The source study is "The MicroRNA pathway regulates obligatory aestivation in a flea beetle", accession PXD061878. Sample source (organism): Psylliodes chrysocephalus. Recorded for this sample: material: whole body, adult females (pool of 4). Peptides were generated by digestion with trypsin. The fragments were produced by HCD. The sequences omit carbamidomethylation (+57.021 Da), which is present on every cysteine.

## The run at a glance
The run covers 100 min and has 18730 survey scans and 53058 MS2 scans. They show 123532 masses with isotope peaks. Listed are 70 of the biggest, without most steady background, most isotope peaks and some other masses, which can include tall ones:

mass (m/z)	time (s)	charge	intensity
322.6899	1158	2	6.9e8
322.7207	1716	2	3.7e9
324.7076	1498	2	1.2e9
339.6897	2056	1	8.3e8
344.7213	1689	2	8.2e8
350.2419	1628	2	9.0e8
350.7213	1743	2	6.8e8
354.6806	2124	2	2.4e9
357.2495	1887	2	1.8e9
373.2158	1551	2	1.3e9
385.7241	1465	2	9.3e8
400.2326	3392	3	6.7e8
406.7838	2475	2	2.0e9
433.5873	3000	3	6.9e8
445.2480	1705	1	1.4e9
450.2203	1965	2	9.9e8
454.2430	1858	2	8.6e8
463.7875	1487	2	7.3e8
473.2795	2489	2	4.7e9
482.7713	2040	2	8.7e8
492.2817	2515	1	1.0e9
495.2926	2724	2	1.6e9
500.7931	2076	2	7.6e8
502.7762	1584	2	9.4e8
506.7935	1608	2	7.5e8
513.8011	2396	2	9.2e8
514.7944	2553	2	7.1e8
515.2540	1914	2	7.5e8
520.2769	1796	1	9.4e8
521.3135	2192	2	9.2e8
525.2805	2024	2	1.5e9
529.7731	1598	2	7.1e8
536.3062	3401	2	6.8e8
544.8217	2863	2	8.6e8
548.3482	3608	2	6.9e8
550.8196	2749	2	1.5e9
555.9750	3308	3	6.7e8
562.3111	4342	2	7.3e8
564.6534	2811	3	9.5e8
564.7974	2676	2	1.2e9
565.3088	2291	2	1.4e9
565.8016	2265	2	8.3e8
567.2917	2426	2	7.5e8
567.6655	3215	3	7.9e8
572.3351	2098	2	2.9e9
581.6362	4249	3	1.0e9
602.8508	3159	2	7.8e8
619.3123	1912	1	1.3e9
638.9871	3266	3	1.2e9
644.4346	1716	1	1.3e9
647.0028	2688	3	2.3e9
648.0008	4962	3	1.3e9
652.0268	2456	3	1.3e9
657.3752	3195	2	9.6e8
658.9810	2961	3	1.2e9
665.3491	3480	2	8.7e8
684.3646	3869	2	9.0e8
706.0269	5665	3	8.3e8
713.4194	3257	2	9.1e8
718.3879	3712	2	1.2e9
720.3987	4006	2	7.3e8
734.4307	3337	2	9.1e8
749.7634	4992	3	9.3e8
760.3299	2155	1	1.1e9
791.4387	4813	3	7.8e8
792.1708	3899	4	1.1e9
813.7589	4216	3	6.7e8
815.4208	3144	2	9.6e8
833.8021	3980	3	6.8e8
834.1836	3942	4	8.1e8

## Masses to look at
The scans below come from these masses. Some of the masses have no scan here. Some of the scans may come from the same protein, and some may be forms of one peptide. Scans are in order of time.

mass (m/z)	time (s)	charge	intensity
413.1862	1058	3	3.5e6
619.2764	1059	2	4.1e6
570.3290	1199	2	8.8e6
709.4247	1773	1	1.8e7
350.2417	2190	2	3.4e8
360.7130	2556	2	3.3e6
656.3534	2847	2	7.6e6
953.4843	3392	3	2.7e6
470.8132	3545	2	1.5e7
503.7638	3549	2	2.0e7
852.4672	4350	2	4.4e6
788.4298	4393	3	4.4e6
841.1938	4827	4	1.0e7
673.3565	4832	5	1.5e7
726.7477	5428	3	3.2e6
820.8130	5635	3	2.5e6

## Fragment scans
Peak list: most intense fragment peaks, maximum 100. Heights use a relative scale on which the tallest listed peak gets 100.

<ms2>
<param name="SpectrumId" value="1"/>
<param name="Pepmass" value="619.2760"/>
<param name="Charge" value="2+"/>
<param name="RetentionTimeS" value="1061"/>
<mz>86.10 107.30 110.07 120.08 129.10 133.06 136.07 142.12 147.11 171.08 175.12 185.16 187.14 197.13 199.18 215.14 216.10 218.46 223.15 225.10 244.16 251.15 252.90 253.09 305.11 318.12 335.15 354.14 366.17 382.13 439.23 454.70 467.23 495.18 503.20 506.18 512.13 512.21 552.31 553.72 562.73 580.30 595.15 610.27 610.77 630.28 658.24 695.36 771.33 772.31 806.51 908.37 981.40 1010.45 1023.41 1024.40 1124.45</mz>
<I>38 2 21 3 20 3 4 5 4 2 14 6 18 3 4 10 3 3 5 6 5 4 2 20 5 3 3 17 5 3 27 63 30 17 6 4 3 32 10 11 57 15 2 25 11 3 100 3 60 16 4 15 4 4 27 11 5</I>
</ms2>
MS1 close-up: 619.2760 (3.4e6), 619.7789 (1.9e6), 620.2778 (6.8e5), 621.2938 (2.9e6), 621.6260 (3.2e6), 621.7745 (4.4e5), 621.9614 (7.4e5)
Fragment assignments: 175.12 = y1, 335.15 = y2, 495.18 = y3, 658.24 = y4, 771.33 = y5, 454.70 = y6^2+, 1023.41 = y7, 512.21 = y7^2+, 1124.45 = y8, 562.73 = y8^2+, 215.14 = b2, 467.23 = b4, 580.30 = b5, 318.12 = y2-NH3, 503.20 = y7-H2O^2+, 553.72 = y8-H2O^2+, 197.13 = b2-H2O, 187.14 = a2, 439.23 = a4, 610.27 = p-H2O^2+, 610.77 = p-NH3^2+, 225.10 = int DH-CO, 253.09 = int DH, 354.14 = int TDH, 366.17 = int DHI, 86.10 = imm L/I, 110.07 = imm H, 136.07 = imm Y
Putative peptide: ITDHIYCCR, probability 0.99
Protein: proteasome endopeptidase complex (PSYICH_LOCUS2447, A0A9P0CIE5)

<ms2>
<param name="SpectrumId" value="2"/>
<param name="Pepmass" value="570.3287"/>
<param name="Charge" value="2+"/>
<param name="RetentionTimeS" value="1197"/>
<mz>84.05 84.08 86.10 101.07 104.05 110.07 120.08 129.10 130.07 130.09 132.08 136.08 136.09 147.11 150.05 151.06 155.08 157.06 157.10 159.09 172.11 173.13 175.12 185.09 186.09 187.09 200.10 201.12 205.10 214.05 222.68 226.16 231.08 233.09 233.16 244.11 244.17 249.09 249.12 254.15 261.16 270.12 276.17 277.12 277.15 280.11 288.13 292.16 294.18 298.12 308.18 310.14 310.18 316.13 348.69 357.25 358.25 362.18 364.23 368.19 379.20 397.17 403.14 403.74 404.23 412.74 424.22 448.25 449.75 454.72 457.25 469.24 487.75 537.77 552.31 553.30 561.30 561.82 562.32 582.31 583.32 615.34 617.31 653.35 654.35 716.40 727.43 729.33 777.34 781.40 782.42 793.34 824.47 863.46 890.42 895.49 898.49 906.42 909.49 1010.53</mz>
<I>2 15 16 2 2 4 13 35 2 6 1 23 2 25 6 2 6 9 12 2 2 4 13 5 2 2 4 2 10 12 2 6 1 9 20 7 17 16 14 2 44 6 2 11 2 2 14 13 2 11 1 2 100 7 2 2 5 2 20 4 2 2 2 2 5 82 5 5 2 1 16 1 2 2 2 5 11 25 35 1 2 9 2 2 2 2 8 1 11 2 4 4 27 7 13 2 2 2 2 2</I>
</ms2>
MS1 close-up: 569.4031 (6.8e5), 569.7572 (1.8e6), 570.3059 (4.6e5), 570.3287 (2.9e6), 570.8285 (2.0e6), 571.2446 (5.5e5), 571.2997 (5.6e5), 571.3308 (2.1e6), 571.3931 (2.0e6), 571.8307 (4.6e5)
Fragment assignments: nothing assigned
Putative peptide: no peptide assigned

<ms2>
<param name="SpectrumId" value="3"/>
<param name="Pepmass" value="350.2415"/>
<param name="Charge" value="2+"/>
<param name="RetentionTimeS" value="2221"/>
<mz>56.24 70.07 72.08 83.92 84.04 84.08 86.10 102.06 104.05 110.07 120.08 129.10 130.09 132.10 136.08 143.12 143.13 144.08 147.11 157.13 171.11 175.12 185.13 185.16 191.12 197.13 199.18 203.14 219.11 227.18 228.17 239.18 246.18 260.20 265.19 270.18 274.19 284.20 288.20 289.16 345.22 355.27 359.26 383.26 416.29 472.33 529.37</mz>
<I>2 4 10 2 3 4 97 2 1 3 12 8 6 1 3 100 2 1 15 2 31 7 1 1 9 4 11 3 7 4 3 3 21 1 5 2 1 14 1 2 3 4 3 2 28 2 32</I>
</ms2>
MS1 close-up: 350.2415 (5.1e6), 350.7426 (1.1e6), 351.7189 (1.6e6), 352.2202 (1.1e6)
Fragment assignments: 147.11 = y1, 246.18 = y2, 359.26 = y3, 416.29 = y4, 529.37 = y5, 265.19 = y5^2+, 171.11 = b2, 284.20 = b3, 129.10 = y1-H2O, 130.09 = y1-NH3, 228.17 = y2-H2O, 143.12 = a2, 199.18 = int LL-CO, 227.18 = int LL, 270.18 = int GIV, 383.26 = int LGIV, 72.08 = imm V, 84.08 = imm K-NH3, 86.10 = imm L/I
Putative peptide: GLLGIVK, probability 0.80

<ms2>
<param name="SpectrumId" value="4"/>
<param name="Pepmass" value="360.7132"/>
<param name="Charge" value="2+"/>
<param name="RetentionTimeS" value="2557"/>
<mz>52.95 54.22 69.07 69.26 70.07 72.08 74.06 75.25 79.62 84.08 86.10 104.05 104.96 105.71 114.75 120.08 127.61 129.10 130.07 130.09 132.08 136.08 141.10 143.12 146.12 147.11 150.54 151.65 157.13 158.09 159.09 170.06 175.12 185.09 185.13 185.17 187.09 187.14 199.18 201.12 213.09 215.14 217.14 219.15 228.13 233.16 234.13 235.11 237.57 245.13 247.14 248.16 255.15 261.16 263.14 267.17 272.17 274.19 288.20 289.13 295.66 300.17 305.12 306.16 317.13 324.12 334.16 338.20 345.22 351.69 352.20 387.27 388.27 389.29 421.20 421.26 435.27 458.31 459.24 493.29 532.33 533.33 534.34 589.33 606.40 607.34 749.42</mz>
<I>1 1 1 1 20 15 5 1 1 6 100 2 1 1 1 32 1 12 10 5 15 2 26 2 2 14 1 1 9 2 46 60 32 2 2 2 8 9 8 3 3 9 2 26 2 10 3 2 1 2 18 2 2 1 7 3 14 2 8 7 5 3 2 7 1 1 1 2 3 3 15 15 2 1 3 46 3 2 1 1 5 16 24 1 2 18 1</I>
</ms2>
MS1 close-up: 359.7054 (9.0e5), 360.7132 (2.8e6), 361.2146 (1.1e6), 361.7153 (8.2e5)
Fragment assignments: nothing assigned
Putative peptide: unassigned

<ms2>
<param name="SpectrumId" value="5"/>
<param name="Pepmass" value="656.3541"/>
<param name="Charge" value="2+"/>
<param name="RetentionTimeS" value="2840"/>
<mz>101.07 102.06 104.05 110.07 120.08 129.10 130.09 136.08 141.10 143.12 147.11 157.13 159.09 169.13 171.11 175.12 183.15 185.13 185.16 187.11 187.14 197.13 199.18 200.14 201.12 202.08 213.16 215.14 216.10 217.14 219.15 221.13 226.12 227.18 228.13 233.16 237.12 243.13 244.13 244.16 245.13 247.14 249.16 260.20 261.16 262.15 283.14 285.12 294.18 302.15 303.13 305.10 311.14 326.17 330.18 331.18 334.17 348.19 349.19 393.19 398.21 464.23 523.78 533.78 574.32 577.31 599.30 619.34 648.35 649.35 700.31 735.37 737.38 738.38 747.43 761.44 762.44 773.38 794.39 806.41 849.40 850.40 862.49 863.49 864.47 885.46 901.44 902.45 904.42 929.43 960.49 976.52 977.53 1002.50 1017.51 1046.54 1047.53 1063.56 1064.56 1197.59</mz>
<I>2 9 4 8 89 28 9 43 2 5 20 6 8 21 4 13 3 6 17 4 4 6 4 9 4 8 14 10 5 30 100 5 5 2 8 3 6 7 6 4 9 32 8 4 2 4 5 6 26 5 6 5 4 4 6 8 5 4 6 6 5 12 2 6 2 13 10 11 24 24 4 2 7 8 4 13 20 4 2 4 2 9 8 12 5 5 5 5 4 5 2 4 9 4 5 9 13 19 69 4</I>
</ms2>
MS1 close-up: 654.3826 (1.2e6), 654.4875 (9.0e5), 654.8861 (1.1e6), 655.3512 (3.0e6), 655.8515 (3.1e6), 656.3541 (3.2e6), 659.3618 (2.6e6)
Fragment assignments: 175.12 = y1, 262.15 = y2, 393.19 = y3, 464.23 = y4, 577.31 = y5, 648.35 = y6, 761.44 = y7, 862.49 = y8, 976.52 = y9, 1063.56 = y10, 247.14 = b2, 334.17 = b3, 1046.54 = y10-NH3, 219.15 = a2, 285.12 = int SNT-H2O, 303.13 = int SNT, 104.05 = imm M, 120.08 = imm F, 649.35 = y6 isotope, 762.44 = y7 isotope, 863.49 = y8 isotope, 977.53 = y9 isotope, 1064.56 = y10 isotope
Putative peptide: FVSNTLALAMSR with an M+2 precursor, probability 0.99
Protein: proteasome endopeptidase complex (PSYICH_LOCUS2447, A0A9P0CIE5)

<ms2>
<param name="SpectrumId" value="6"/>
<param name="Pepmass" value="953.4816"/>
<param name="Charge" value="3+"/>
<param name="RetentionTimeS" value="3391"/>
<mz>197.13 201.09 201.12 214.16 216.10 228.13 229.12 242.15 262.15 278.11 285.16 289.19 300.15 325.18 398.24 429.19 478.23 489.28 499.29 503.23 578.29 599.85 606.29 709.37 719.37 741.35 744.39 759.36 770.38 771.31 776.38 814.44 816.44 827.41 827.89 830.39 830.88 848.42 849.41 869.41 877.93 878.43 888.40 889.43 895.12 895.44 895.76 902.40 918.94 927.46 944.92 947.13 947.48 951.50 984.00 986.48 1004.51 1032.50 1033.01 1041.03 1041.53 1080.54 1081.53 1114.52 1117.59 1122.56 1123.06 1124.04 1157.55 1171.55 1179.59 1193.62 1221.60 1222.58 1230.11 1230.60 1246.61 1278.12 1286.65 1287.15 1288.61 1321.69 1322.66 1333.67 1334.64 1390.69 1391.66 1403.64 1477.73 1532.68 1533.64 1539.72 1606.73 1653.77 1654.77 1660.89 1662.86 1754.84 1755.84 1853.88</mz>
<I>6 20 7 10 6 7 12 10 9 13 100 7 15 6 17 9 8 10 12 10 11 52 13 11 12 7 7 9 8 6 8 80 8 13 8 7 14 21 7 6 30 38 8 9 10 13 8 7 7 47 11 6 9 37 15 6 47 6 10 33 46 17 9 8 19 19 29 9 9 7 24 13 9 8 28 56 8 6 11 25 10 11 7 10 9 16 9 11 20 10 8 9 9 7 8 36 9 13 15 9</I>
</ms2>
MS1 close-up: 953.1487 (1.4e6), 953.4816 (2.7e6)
Fragment assignments: 262.15 = y2, 489.28 = y4, 814.44 = y7, 951.50 = y8, 1080.54 = y9, 1193.62 = y10, 1321.69 = y11, 770.38 = y13^2+, 1653.77 = y14, 827.41 = y14^2+, 1754.84 = y15, 877.93 = y15^2+, 1853.88 = y16, 927.46 = y16^2+, 984.00 = y17^2+, 1041.03 = y18^2+, 1122.56 = y19^2+, 1179.59 = y20^2+, 1230.11 = y21^2+, 1286.65 = y22^2+, 285.16 = b3, 398.24 = b4, 499.29 = b5, 776.38 = b7, 869.41 = y15-NH3^2+, 918.94 = y16-NH3^2+, 1032.50 = y18-NH3^2+, 1221.60 = y21-NH3^2+, 1278.12 = y22-NH3^2+, 759.36 = b7-NH3, 986.48 = b9-NH3, 947.13 = p-NH3^3+, 201.12 = int VT, 214.16 = int QL-CO, 216.10 = int TN, 228.13 = int VQ, 229.12 = int EV, 242.15 = int QL, 278.11 = int NY, 878.43 = y15^2+ isotope, 1041.53 = y18^2+ isotope, 1123.06 = y19^2+ isotope, 1230.60 = y21^2+ isotope, 1287.15 = y22^2+ isotope, 1654.77 = y14 isotope, 1755.84 = y15 isotope
Putative peptide: GVQLTNYNIVTNSMQLEHPEVQVSR with an M+2 precursor, probability 0.90
Protein: 4-coumarate--CoA ligase (PSYICH_LOCUS8613, A0A9P0GCQ5)

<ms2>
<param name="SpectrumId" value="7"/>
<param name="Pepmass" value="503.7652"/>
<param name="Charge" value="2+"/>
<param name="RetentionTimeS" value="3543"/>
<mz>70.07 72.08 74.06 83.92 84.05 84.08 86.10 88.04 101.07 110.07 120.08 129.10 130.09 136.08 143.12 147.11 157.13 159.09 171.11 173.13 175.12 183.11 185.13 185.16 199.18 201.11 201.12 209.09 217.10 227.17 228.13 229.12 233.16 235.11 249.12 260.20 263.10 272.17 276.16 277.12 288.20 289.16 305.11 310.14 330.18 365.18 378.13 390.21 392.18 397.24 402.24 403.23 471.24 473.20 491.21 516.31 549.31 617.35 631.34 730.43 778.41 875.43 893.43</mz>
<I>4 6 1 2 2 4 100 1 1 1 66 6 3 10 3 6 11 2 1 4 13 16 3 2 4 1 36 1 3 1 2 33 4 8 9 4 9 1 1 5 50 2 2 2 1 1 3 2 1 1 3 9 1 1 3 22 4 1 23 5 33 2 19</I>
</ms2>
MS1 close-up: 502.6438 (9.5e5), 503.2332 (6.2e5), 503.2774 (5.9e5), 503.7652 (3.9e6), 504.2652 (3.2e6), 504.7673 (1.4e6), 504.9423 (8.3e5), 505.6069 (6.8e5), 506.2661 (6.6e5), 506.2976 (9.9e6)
Fragment assignments: 175.12 = y1, 288.20 = y2, 403.23 = y3, 516.31 = y4, 631.34 = y5, 778.41 = y6, 893.43 = y7, 229.12 = b2, 491.21 = b4, 875.43 = y7-H2O, 473.20 = b4-H2O, 201.12 = a2, 235.11 = int DF-CO, 263.10 = int DF, 378.13 = int DFD, 86.10 = imm L/I, 88.04 = imm D, 120.08 = imm F
Putative peptide: LDFDIDLR, probability 0.99
Protein: Uncharacterized protein (PSYICH_LOCUS8975, A0A9P0GCZ9)

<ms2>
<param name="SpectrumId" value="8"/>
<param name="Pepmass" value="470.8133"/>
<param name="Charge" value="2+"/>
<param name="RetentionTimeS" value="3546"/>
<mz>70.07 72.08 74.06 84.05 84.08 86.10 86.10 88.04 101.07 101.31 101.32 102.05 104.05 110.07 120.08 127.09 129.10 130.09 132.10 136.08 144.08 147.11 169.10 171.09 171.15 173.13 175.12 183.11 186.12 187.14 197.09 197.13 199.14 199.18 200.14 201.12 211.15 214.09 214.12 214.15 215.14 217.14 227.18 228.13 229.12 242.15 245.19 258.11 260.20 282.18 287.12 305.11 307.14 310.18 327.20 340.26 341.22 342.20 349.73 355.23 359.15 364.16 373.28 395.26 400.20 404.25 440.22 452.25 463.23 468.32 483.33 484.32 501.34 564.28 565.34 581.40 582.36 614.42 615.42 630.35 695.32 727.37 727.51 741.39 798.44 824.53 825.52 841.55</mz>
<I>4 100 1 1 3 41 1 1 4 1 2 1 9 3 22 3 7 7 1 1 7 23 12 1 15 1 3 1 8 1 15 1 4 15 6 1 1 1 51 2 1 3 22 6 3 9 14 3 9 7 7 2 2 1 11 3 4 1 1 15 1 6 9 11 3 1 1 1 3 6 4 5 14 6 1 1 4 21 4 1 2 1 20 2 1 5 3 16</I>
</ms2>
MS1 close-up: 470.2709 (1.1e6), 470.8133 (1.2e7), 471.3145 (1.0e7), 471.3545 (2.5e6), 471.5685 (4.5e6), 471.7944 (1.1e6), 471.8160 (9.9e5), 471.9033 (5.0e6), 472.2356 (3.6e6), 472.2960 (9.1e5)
Fragment assignments: 147.11 = y1, 260.20 = y2, 373.28 = y3, 501.34 = y4, 614.42 = y5, 727.51 = y6, 841.55 = y7, 214.12 = b2, 327.20 = b3, 129.10 = y1-H2O, 130.09 = y1-NH3, 483.33 = y4-H2O, 484.32 = y4-NH3, 824.53 = y7-NH3, 197.09 = b2-NH3, 310.18 = b3-NH3, 186.12 = a2, 199.18 = int LL-CO, 200.14 = int NL-CO, 214.15 = int LQ-CO, 227.18 = int LL, 228.13 = int NL, 242.15 = int LQ, 341.22 = int NLL, 355.23 = int LLQ, 468.32 = int LLQL, 72.08 = imm V, 84.05 = imm Q-NH3, 84.08 = imm K-NH3, 86.10 = imm L/I, 101.07 = imm Q
Putative peptide: VNLLQLIK, probability 0.99
Protein: Biopterin-dependent aromatic amino acid hydroxylase family profile domain-containing protein (PSYICH_LOCUS10180, A0A9P0D298)

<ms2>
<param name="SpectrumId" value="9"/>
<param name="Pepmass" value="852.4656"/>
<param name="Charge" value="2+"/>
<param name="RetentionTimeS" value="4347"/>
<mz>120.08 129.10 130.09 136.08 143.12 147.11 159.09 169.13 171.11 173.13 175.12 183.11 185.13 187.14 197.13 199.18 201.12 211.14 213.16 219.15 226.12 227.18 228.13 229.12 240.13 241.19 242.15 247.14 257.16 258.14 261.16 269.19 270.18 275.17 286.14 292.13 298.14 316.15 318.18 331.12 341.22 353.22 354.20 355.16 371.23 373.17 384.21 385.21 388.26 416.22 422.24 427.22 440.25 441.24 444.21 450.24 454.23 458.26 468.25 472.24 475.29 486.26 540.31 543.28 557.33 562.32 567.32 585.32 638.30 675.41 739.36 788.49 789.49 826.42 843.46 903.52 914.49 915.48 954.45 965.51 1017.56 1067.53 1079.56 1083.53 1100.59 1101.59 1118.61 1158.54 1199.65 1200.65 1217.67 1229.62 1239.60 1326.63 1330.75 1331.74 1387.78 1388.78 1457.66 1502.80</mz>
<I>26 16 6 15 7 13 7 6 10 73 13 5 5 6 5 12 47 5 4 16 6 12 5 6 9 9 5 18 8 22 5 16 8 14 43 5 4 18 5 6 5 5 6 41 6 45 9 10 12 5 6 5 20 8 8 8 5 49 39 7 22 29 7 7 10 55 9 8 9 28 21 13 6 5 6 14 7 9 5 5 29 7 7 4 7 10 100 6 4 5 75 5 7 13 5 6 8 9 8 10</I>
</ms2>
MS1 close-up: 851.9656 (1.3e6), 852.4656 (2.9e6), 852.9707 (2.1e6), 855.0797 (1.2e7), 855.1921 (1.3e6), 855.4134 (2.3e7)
Fragment assignments: 147.11 = y1, 275.17 = y2, 388.26 = y3, 475.29 = y4, 562.32 = y5, 675.41 = y6, 788.49 = y7, 903.52 = y8, 1017.56 = y9, 1118.61 = y10, 1217.67 = y11, 1330.75 = y12, 1387.78 = y13, 1502.80 = y14, 201.12 = b2, 316.15 = b3, 373.17 = b4, 486.26 = b5, 585.32 = b6, 129.10 = y1-H2O, 130.09 = y1-NH3, 257.16 = y2-H2O, 258.14 = y2-NH3, 371.23 = y3-NH3, 458.26 = y4-NH3, 1100.59 = y10-H2O, 1101.59 = y10-NH3, 1199.65 = y11-H2O, 1200.65 = y11-NH3, 183.11 = b2-H2O, 298.14 = b3-H2O, 355.16 = b4-H2O, 468.25 = b5-H2O, 567.32 = b6-H2O, 173.13 = a2, 557.33 = a6, 143.12 = int GL-CO, 171.11 = int GL, 199.18 = int II-CO, 213.16 = int LV, 227.18 = int II, 229.12 = int LD, 242.15 = int LQ, 270.18 = int GLV, 286.14 = int LDG, 331.12 = int TND, 385.21 = int DGLV, 416.22 = int SSLQ, 444.21 = int TNDI, 1388.78 = y13 isotope
Putative peptide: SLDGLVTNDIISSLQK with an M+1 precursor, probability 0.99
Protein: Juvenile hormone esterase binding protein (PSYICH_LOCUS15304, A0A9P0DBW0)

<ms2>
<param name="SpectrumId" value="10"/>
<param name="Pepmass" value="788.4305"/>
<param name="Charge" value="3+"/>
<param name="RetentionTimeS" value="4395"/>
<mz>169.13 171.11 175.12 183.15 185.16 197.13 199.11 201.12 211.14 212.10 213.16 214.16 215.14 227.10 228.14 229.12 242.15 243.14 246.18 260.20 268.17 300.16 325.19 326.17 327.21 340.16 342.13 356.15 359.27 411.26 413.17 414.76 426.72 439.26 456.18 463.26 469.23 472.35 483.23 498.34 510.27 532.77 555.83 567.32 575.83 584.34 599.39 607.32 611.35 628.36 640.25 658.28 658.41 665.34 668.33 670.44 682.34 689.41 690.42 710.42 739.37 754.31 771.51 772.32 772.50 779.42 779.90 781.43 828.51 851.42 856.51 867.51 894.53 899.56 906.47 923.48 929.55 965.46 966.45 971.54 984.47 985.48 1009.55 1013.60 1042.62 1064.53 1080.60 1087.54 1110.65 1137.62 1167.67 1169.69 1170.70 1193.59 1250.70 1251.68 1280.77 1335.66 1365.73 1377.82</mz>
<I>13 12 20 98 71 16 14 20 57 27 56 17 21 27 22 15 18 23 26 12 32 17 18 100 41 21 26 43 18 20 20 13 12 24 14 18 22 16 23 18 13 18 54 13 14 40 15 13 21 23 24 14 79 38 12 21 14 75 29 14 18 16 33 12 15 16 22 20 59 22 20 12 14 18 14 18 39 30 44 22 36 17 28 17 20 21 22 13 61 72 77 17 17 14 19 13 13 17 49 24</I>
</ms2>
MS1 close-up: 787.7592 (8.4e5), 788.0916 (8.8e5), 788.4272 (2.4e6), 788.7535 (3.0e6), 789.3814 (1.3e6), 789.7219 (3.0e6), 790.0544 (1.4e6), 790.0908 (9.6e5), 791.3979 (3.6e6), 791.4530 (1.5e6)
Fragment assignments: 246.18 = y2, 359.27 = y3, 472.35 = y4, 658.41 = y6, 771.51 = y7, 899.56 = y8, 1013.60 = y9, 1110.65 = y10, 555.83 = y10^2+, 1167.67 = y11, 584.34 = y11^2+, 1280.77 = y12, 1377.82 = y13, 689.41 = y13^2+, 213.16 = b2, 327.21 = b3, 668.33 = b6, 739.37 = b7, 984.47 = b10, 575.83 = y11-NH3^2+, 966.45 = b10-H2O, 185.16 = a2, 268.17 = int PLG, 300.16 = int LGE, 325.19 = int INP, 340.16 = int PNQ, 342.13 = int PED, 413.17 = int PEDA, 456.18 = int NPED, 510.27 = int PNQLG, 607.32 = int PLGPNQ
Putative peptide: VINPEDASGTPLGPNQLGELLVK with an M+2 precursor, probability 0.99
Protein: 4-coumarate--CoA ligase (PSYICH_LOCUS8613, A0A9P0GCQ5)

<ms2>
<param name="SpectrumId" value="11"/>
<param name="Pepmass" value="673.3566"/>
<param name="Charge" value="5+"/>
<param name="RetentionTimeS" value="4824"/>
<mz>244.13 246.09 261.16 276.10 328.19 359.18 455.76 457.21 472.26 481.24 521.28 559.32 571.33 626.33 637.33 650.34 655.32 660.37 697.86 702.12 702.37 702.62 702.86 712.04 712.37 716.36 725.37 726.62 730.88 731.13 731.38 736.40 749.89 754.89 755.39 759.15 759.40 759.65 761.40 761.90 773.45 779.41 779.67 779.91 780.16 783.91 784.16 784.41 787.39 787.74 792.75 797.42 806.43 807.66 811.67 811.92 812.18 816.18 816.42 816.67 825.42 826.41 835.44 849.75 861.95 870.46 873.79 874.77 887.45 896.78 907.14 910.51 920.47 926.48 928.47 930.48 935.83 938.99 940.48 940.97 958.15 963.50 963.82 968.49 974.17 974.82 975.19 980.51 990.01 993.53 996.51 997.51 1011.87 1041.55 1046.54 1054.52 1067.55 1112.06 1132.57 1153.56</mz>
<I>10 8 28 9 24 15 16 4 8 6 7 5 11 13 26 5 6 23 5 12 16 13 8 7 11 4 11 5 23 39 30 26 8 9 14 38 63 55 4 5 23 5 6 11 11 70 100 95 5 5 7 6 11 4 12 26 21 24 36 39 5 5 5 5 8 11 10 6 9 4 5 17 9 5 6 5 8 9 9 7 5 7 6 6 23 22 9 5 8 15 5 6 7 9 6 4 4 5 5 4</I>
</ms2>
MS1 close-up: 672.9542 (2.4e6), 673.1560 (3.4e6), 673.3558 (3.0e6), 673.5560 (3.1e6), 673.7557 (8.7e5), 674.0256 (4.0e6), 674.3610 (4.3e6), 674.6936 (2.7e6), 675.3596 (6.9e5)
Fragment assignments: 261.16 = y2, 559.32 = y5, 660.37 = y6, 773.45 = y7, 910.51 = y8, 455.76 = y8^2+, 1041.55 = y9, 521.28 = y9^2+, 749.89 = y13^2+, 806.43 = y14^2+, 870.46 = y15^2+, 938.99 = y16^2+, 626.33 = y16^3+, 1067.55 = y19^2+, 712.04 = y19^3+, 792.75 = y21^3+, 835.44 = y22^3+, 873.79 = y23^3+, 935.83 = y25^3+, 974.17 = y26^3+, 1011.87 = y27^3+, 328.19 = b3, 996.51 = b27^3+, 244.13 = y2-NH3, 797.42 = y14-H2O^2+, 861.95 = y15-NH3^2+, 930.48 = y16-NH3^2+, 968.49 = b9-NH3, 980.51 = b18-NH3^2+, 712.37 = y19^3+ isotope
Putative peptide: VEVLDSVDKLESVAHQLNTEIMHLTNAINK with an M+2 precursor, probability 0.99
Protein: Biopterin-dependent aromatic amino acid hydroxylase family profile domain-containing protein (PSYICH_LOCUS10180, A0A9P0D298)

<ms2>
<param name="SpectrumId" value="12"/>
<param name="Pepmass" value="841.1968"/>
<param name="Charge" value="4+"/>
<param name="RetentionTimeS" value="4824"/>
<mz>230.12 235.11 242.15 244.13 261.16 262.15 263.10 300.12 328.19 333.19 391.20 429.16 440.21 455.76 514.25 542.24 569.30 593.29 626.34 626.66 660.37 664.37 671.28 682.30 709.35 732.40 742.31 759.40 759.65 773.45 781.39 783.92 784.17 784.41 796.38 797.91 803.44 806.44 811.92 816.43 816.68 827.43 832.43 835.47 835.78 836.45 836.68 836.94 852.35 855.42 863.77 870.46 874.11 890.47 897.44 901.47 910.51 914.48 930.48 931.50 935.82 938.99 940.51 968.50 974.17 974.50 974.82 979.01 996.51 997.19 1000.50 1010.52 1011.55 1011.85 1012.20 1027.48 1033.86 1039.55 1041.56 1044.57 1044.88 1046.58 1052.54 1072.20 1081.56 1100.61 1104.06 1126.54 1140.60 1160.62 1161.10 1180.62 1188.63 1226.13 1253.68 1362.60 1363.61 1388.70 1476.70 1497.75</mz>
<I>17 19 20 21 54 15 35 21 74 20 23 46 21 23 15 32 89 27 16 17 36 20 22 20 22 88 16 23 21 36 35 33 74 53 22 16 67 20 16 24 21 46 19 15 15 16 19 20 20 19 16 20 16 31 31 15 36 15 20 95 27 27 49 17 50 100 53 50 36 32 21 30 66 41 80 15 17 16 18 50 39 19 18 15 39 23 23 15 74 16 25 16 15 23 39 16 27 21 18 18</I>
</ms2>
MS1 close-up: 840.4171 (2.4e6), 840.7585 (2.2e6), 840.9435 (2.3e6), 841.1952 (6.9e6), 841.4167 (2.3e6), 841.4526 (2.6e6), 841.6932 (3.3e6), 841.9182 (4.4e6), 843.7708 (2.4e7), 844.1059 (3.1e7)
Fragment assignments: 261.16 = y2, 660.37 = y6, 773.45 = y7, 910.51 = y8, 455.76 = y8^2+, 1041.56 = y9, 806.44 = y14^2+, 870.46 = y15^2+, 938.99 = y16^2+, 626.34 = y16^3+, 974.50 = y17^2+, 1188.63 = y21^2+, 935.82 = y25^3+, 974.17 = y26^3+, 1011.85 = y27^3+, 1044.88 = y28^3+, 783.92 = y28^4+, 328.19 = b3, 1039.55 = b19^2+, 1104.06 = b20^2+, 1160.62 = b21^2+, 1226.13 = b22^2+, 996.51 = b27^3+, 1072.20 = b29^3+, 244.13 = y2-NH3, 569.30 = y10-NH3^2+, 797.91 = y14-NH3^2+, 930.48 = y16-NH3^2+, 968.50 = b9-NH3, 1081.56 = b10-NH3, 836.45 = p-H2O^4+, 836.68 = p-NH3^4+, 784.17 = y28^4+ isotope, 784.41 = y28^4+ 2nd isotope, 836.94 = p-NH3^4+ isotope
Putative peptide: VEVLDSVDKLESVAHQLNTEIMHLTNAINK with an M+1 precursor, probability 0.99
Protein: Biopterin-dependent aromatic amino acid hydroxylase family profile domain-containing protein (PSYICH_LOCUS10180, A0A9P0D298)

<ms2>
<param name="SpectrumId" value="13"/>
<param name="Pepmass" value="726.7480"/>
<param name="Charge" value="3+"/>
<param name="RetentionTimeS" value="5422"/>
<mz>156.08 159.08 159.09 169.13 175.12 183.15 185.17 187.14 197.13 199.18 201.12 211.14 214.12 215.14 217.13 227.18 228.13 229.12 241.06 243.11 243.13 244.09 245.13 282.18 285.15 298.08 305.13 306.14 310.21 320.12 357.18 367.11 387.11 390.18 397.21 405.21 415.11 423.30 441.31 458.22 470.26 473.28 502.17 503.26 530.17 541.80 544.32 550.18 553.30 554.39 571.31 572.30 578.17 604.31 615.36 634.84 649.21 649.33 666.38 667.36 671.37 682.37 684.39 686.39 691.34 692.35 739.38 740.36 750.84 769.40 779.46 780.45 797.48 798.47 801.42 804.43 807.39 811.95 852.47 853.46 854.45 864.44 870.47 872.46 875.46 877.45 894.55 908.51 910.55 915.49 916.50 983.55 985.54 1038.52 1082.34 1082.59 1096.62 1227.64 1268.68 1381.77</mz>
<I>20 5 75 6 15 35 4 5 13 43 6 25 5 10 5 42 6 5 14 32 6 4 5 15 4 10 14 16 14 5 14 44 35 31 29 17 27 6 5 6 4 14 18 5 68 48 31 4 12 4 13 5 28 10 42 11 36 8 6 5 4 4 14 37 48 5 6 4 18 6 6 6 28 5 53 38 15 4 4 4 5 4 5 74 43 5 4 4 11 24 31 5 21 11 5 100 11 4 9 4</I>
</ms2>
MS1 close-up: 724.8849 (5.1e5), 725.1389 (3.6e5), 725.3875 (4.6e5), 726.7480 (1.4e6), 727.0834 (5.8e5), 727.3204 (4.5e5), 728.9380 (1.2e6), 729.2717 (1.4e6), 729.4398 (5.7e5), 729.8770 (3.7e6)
Fragment assignments: 175.12 = y1, 473.28 = y4, 544.32 = y5, 615.36 = y6, 686.39 = y7, 801.42 = y8, 872.46 = y9, 985.54 = y10, 1082.59 = y11, 541.80 = y11^2+, 1268.68 = y12, 634.84 = y12^2+, 1381.77 = y13, 227.18 = b2, 441.31 = b4, 554.39 = b5, 797.48 = b7, 910.55 = b8, 854.45 = y9-H2O, 682.37 = y13-H2O^2+, 423.30 = b4-H2O, 779.46 = b7-H2O, 780.45 = b7-NH3, 199.18 = a2, 183.15 = int PL-CO, 187.14 = int IT-CO, 197.13 = int IT-H2O, 211.14 = int PL, 214.12 = int AAA, 215.14 = int IT, 228.13 = int LN, 243.13 = int EL, 244.09 = int NE, 282.18 = int PLA, 357.18 = int LNE, 397.21 = int PLAD, 458.22 = int TLNE, 470.26 = int LNEL, 159.09 = imm W
Putative peptide: IIITLNELWPLADAAANLAR, probability 0.99
Protein: 4-coumarate--CoA ligase (PSYICH_LOCUS8613, A0A9P0GCQ5)

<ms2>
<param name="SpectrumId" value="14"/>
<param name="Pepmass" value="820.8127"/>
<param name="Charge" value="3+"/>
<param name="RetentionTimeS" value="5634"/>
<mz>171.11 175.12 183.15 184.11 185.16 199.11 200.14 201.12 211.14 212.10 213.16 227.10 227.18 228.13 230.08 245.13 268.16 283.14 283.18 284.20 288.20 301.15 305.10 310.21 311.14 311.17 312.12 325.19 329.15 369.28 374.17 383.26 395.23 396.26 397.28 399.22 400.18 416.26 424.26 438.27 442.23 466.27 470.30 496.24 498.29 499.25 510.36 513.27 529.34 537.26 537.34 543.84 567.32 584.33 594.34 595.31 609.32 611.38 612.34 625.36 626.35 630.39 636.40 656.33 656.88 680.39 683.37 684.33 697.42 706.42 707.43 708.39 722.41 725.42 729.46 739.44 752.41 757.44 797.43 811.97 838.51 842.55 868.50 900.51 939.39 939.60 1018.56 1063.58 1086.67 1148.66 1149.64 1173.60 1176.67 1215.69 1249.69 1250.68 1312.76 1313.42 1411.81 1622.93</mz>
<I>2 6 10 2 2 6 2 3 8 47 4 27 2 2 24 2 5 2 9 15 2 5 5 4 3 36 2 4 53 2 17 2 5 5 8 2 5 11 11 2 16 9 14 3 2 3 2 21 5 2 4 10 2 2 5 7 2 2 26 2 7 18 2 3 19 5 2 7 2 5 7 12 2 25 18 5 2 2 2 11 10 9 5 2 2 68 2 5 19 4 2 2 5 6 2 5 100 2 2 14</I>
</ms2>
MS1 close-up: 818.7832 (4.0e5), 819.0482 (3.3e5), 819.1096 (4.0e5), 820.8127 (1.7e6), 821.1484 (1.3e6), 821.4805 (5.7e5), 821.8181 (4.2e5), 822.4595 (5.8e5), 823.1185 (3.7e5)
Fragment assignments: 175.12 = y1, 288.20 = y2, 416.26 = y4, 529.34 = y5, 630.39 = y6, 729.46 = y7, 842.55 = y8, 939.60 = y9, 470.30 = y9^2+, 1086.67 = y10, 543.84 = y10^2+, 1312.76 = y12, 656.88 = y12^2+, 1411.81 = y13, 706.42 = y13^2+, 1622.93 = y15, 811.97 = y15^2+, 868.50 = y16^2+, 230.08 = b2, 329.15 = b3, 442.23 = b4, 513.27 = b5, 612.34 = b6, 725.42 = b7, 838.51 = b8, 1148.66 = b11, 697.42 = y13-H2O^2+, 311.14 = b3-H2O, 312.12 = b3-NH3, 496.24 = b5-NH3, 595.31 = b6-NH3, 708.39 = b7-NH3, 301.15 = a3, 171.11 = int AV, 183.15 = int LP-CO, 184.11 = int PN-CO, 185.16 = int VI-CO, 199.11 = int PE-CO, 201.12 = int VT, 211.14 = int LP, 212.10 = int PN, 213.16 = int VI, 227.10 = int PE, 227.18 = int LL, 245.13 = int FP, 284.20 = int VIA, 310.21 = int PIV, 311.17 = int PNV, 325.19 = int LPN, 374.17 = int PEF, 383.26 = int VIAV, 397.28 = int IAVL, 399.22 = int DVIA, 424.26 = int LPNV, 683.37 = int PEFPIV
Putative peptide: NDVIAVLLPNVPEFPIVTLGALR, probability 0.99
Protein: 4-coumarate--CoA ligase (PSYICH_LOCUS8613, A0A9P0GCQ5)

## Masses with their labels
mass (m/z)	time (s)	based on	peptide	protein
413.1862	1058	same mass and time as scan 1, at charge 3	ITDHIYCCR	proteasome endopeptidase complex (A0A9P0CIE5)
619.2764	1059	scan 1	ITDHIYCCR	proteasome endopeptidase complex (A0A9P0CIE5)
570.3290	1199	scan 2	unlabelled	-
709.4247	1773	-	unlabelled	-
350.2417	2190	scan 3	GLLGIVK (uncertain)	-
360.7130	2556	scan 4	unlabelled	-
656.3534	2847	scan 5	FVSNTLALAMSR with an M+2 precursor	proteasome endopeptidase complex (A0A9P0CIE5)
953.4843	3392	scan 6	GVQLTNYNIVTNSMQLEHPEVQVSR with an M+2 precursor	4-coumarate--CoA ligase (A0A9P0GCQ5)
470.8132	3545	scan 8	VNLLQLIK	Biopterin-dependent aromatic amino acid hydroxylase family profile domain-containing protein (A0A9P0D298)
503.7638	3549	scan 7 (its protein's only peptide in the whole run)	LDFDIDLR	Uncharacterized protein (A0A9P0GCZ9) (rests on one peptide)
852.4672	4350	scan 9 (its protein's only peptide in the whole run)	SLDGLVTNDIISSLQK with an M+1 precursor	Juvenile hormone esterase binding protein (A0A9P0DBW0) (rests on one peptide)
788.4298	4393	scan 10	VINPEDASGTPLGPNQLGELLVK with an M+2 precursor	4-coumarate--CoA ligase (A0A9P0GCQ5)
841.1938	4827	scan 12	VEVLDSVDKLESVAHQLNTEIMHLTNAINK with an M+1 precursor	Biopterin-dependent aromatic amino acid hydroxylase family profile domain-containing protein (A0A9P0D298)
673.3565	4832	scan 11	VEVLDSVDKLESVAHQLNTEIMHLTNAINK with an M+2 precursor	Biopterin-dependent aromatic amino acid hydroxylase family profile domain-containing protein (A0A9P0D298)
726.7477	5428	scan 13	IIITLNELWPLADAAANLAR	4-coumarate--CoA ligase (A0A9P0GCQ5)
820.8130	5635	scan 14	NDVIAVLLPNVPEFPIVTLGALR	4-coumarate--CoA ligase (A0A9P0GCQ5)

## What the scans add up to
- Scans 1 and 5: 2 peptides of proteasome endopeptidase complex (PSYICH_LOCUS2447, A0A9P0CIE5). These scans cover residues 62-70 and 180-191 of its 225 residues.
- Scans 6, 10, 13 and 14: 4 peptides of 4-coumarate--CoA ligase (PSYICH_LOCUS8613, A0A9P0GCQ5). These scans cover residues 102-124, 152-171, 229-253 and 405-427 of its 575 residues.
- Scans 8, 11 and 12: 2 peptides of Biopterin-dependent aromatic amino acid hydroxylase family profile domain-containing protein (PSYICH_LOCUS10180, A0A9P0D298). These scans cover residues 164-171 and 497-526 of its 532 residues.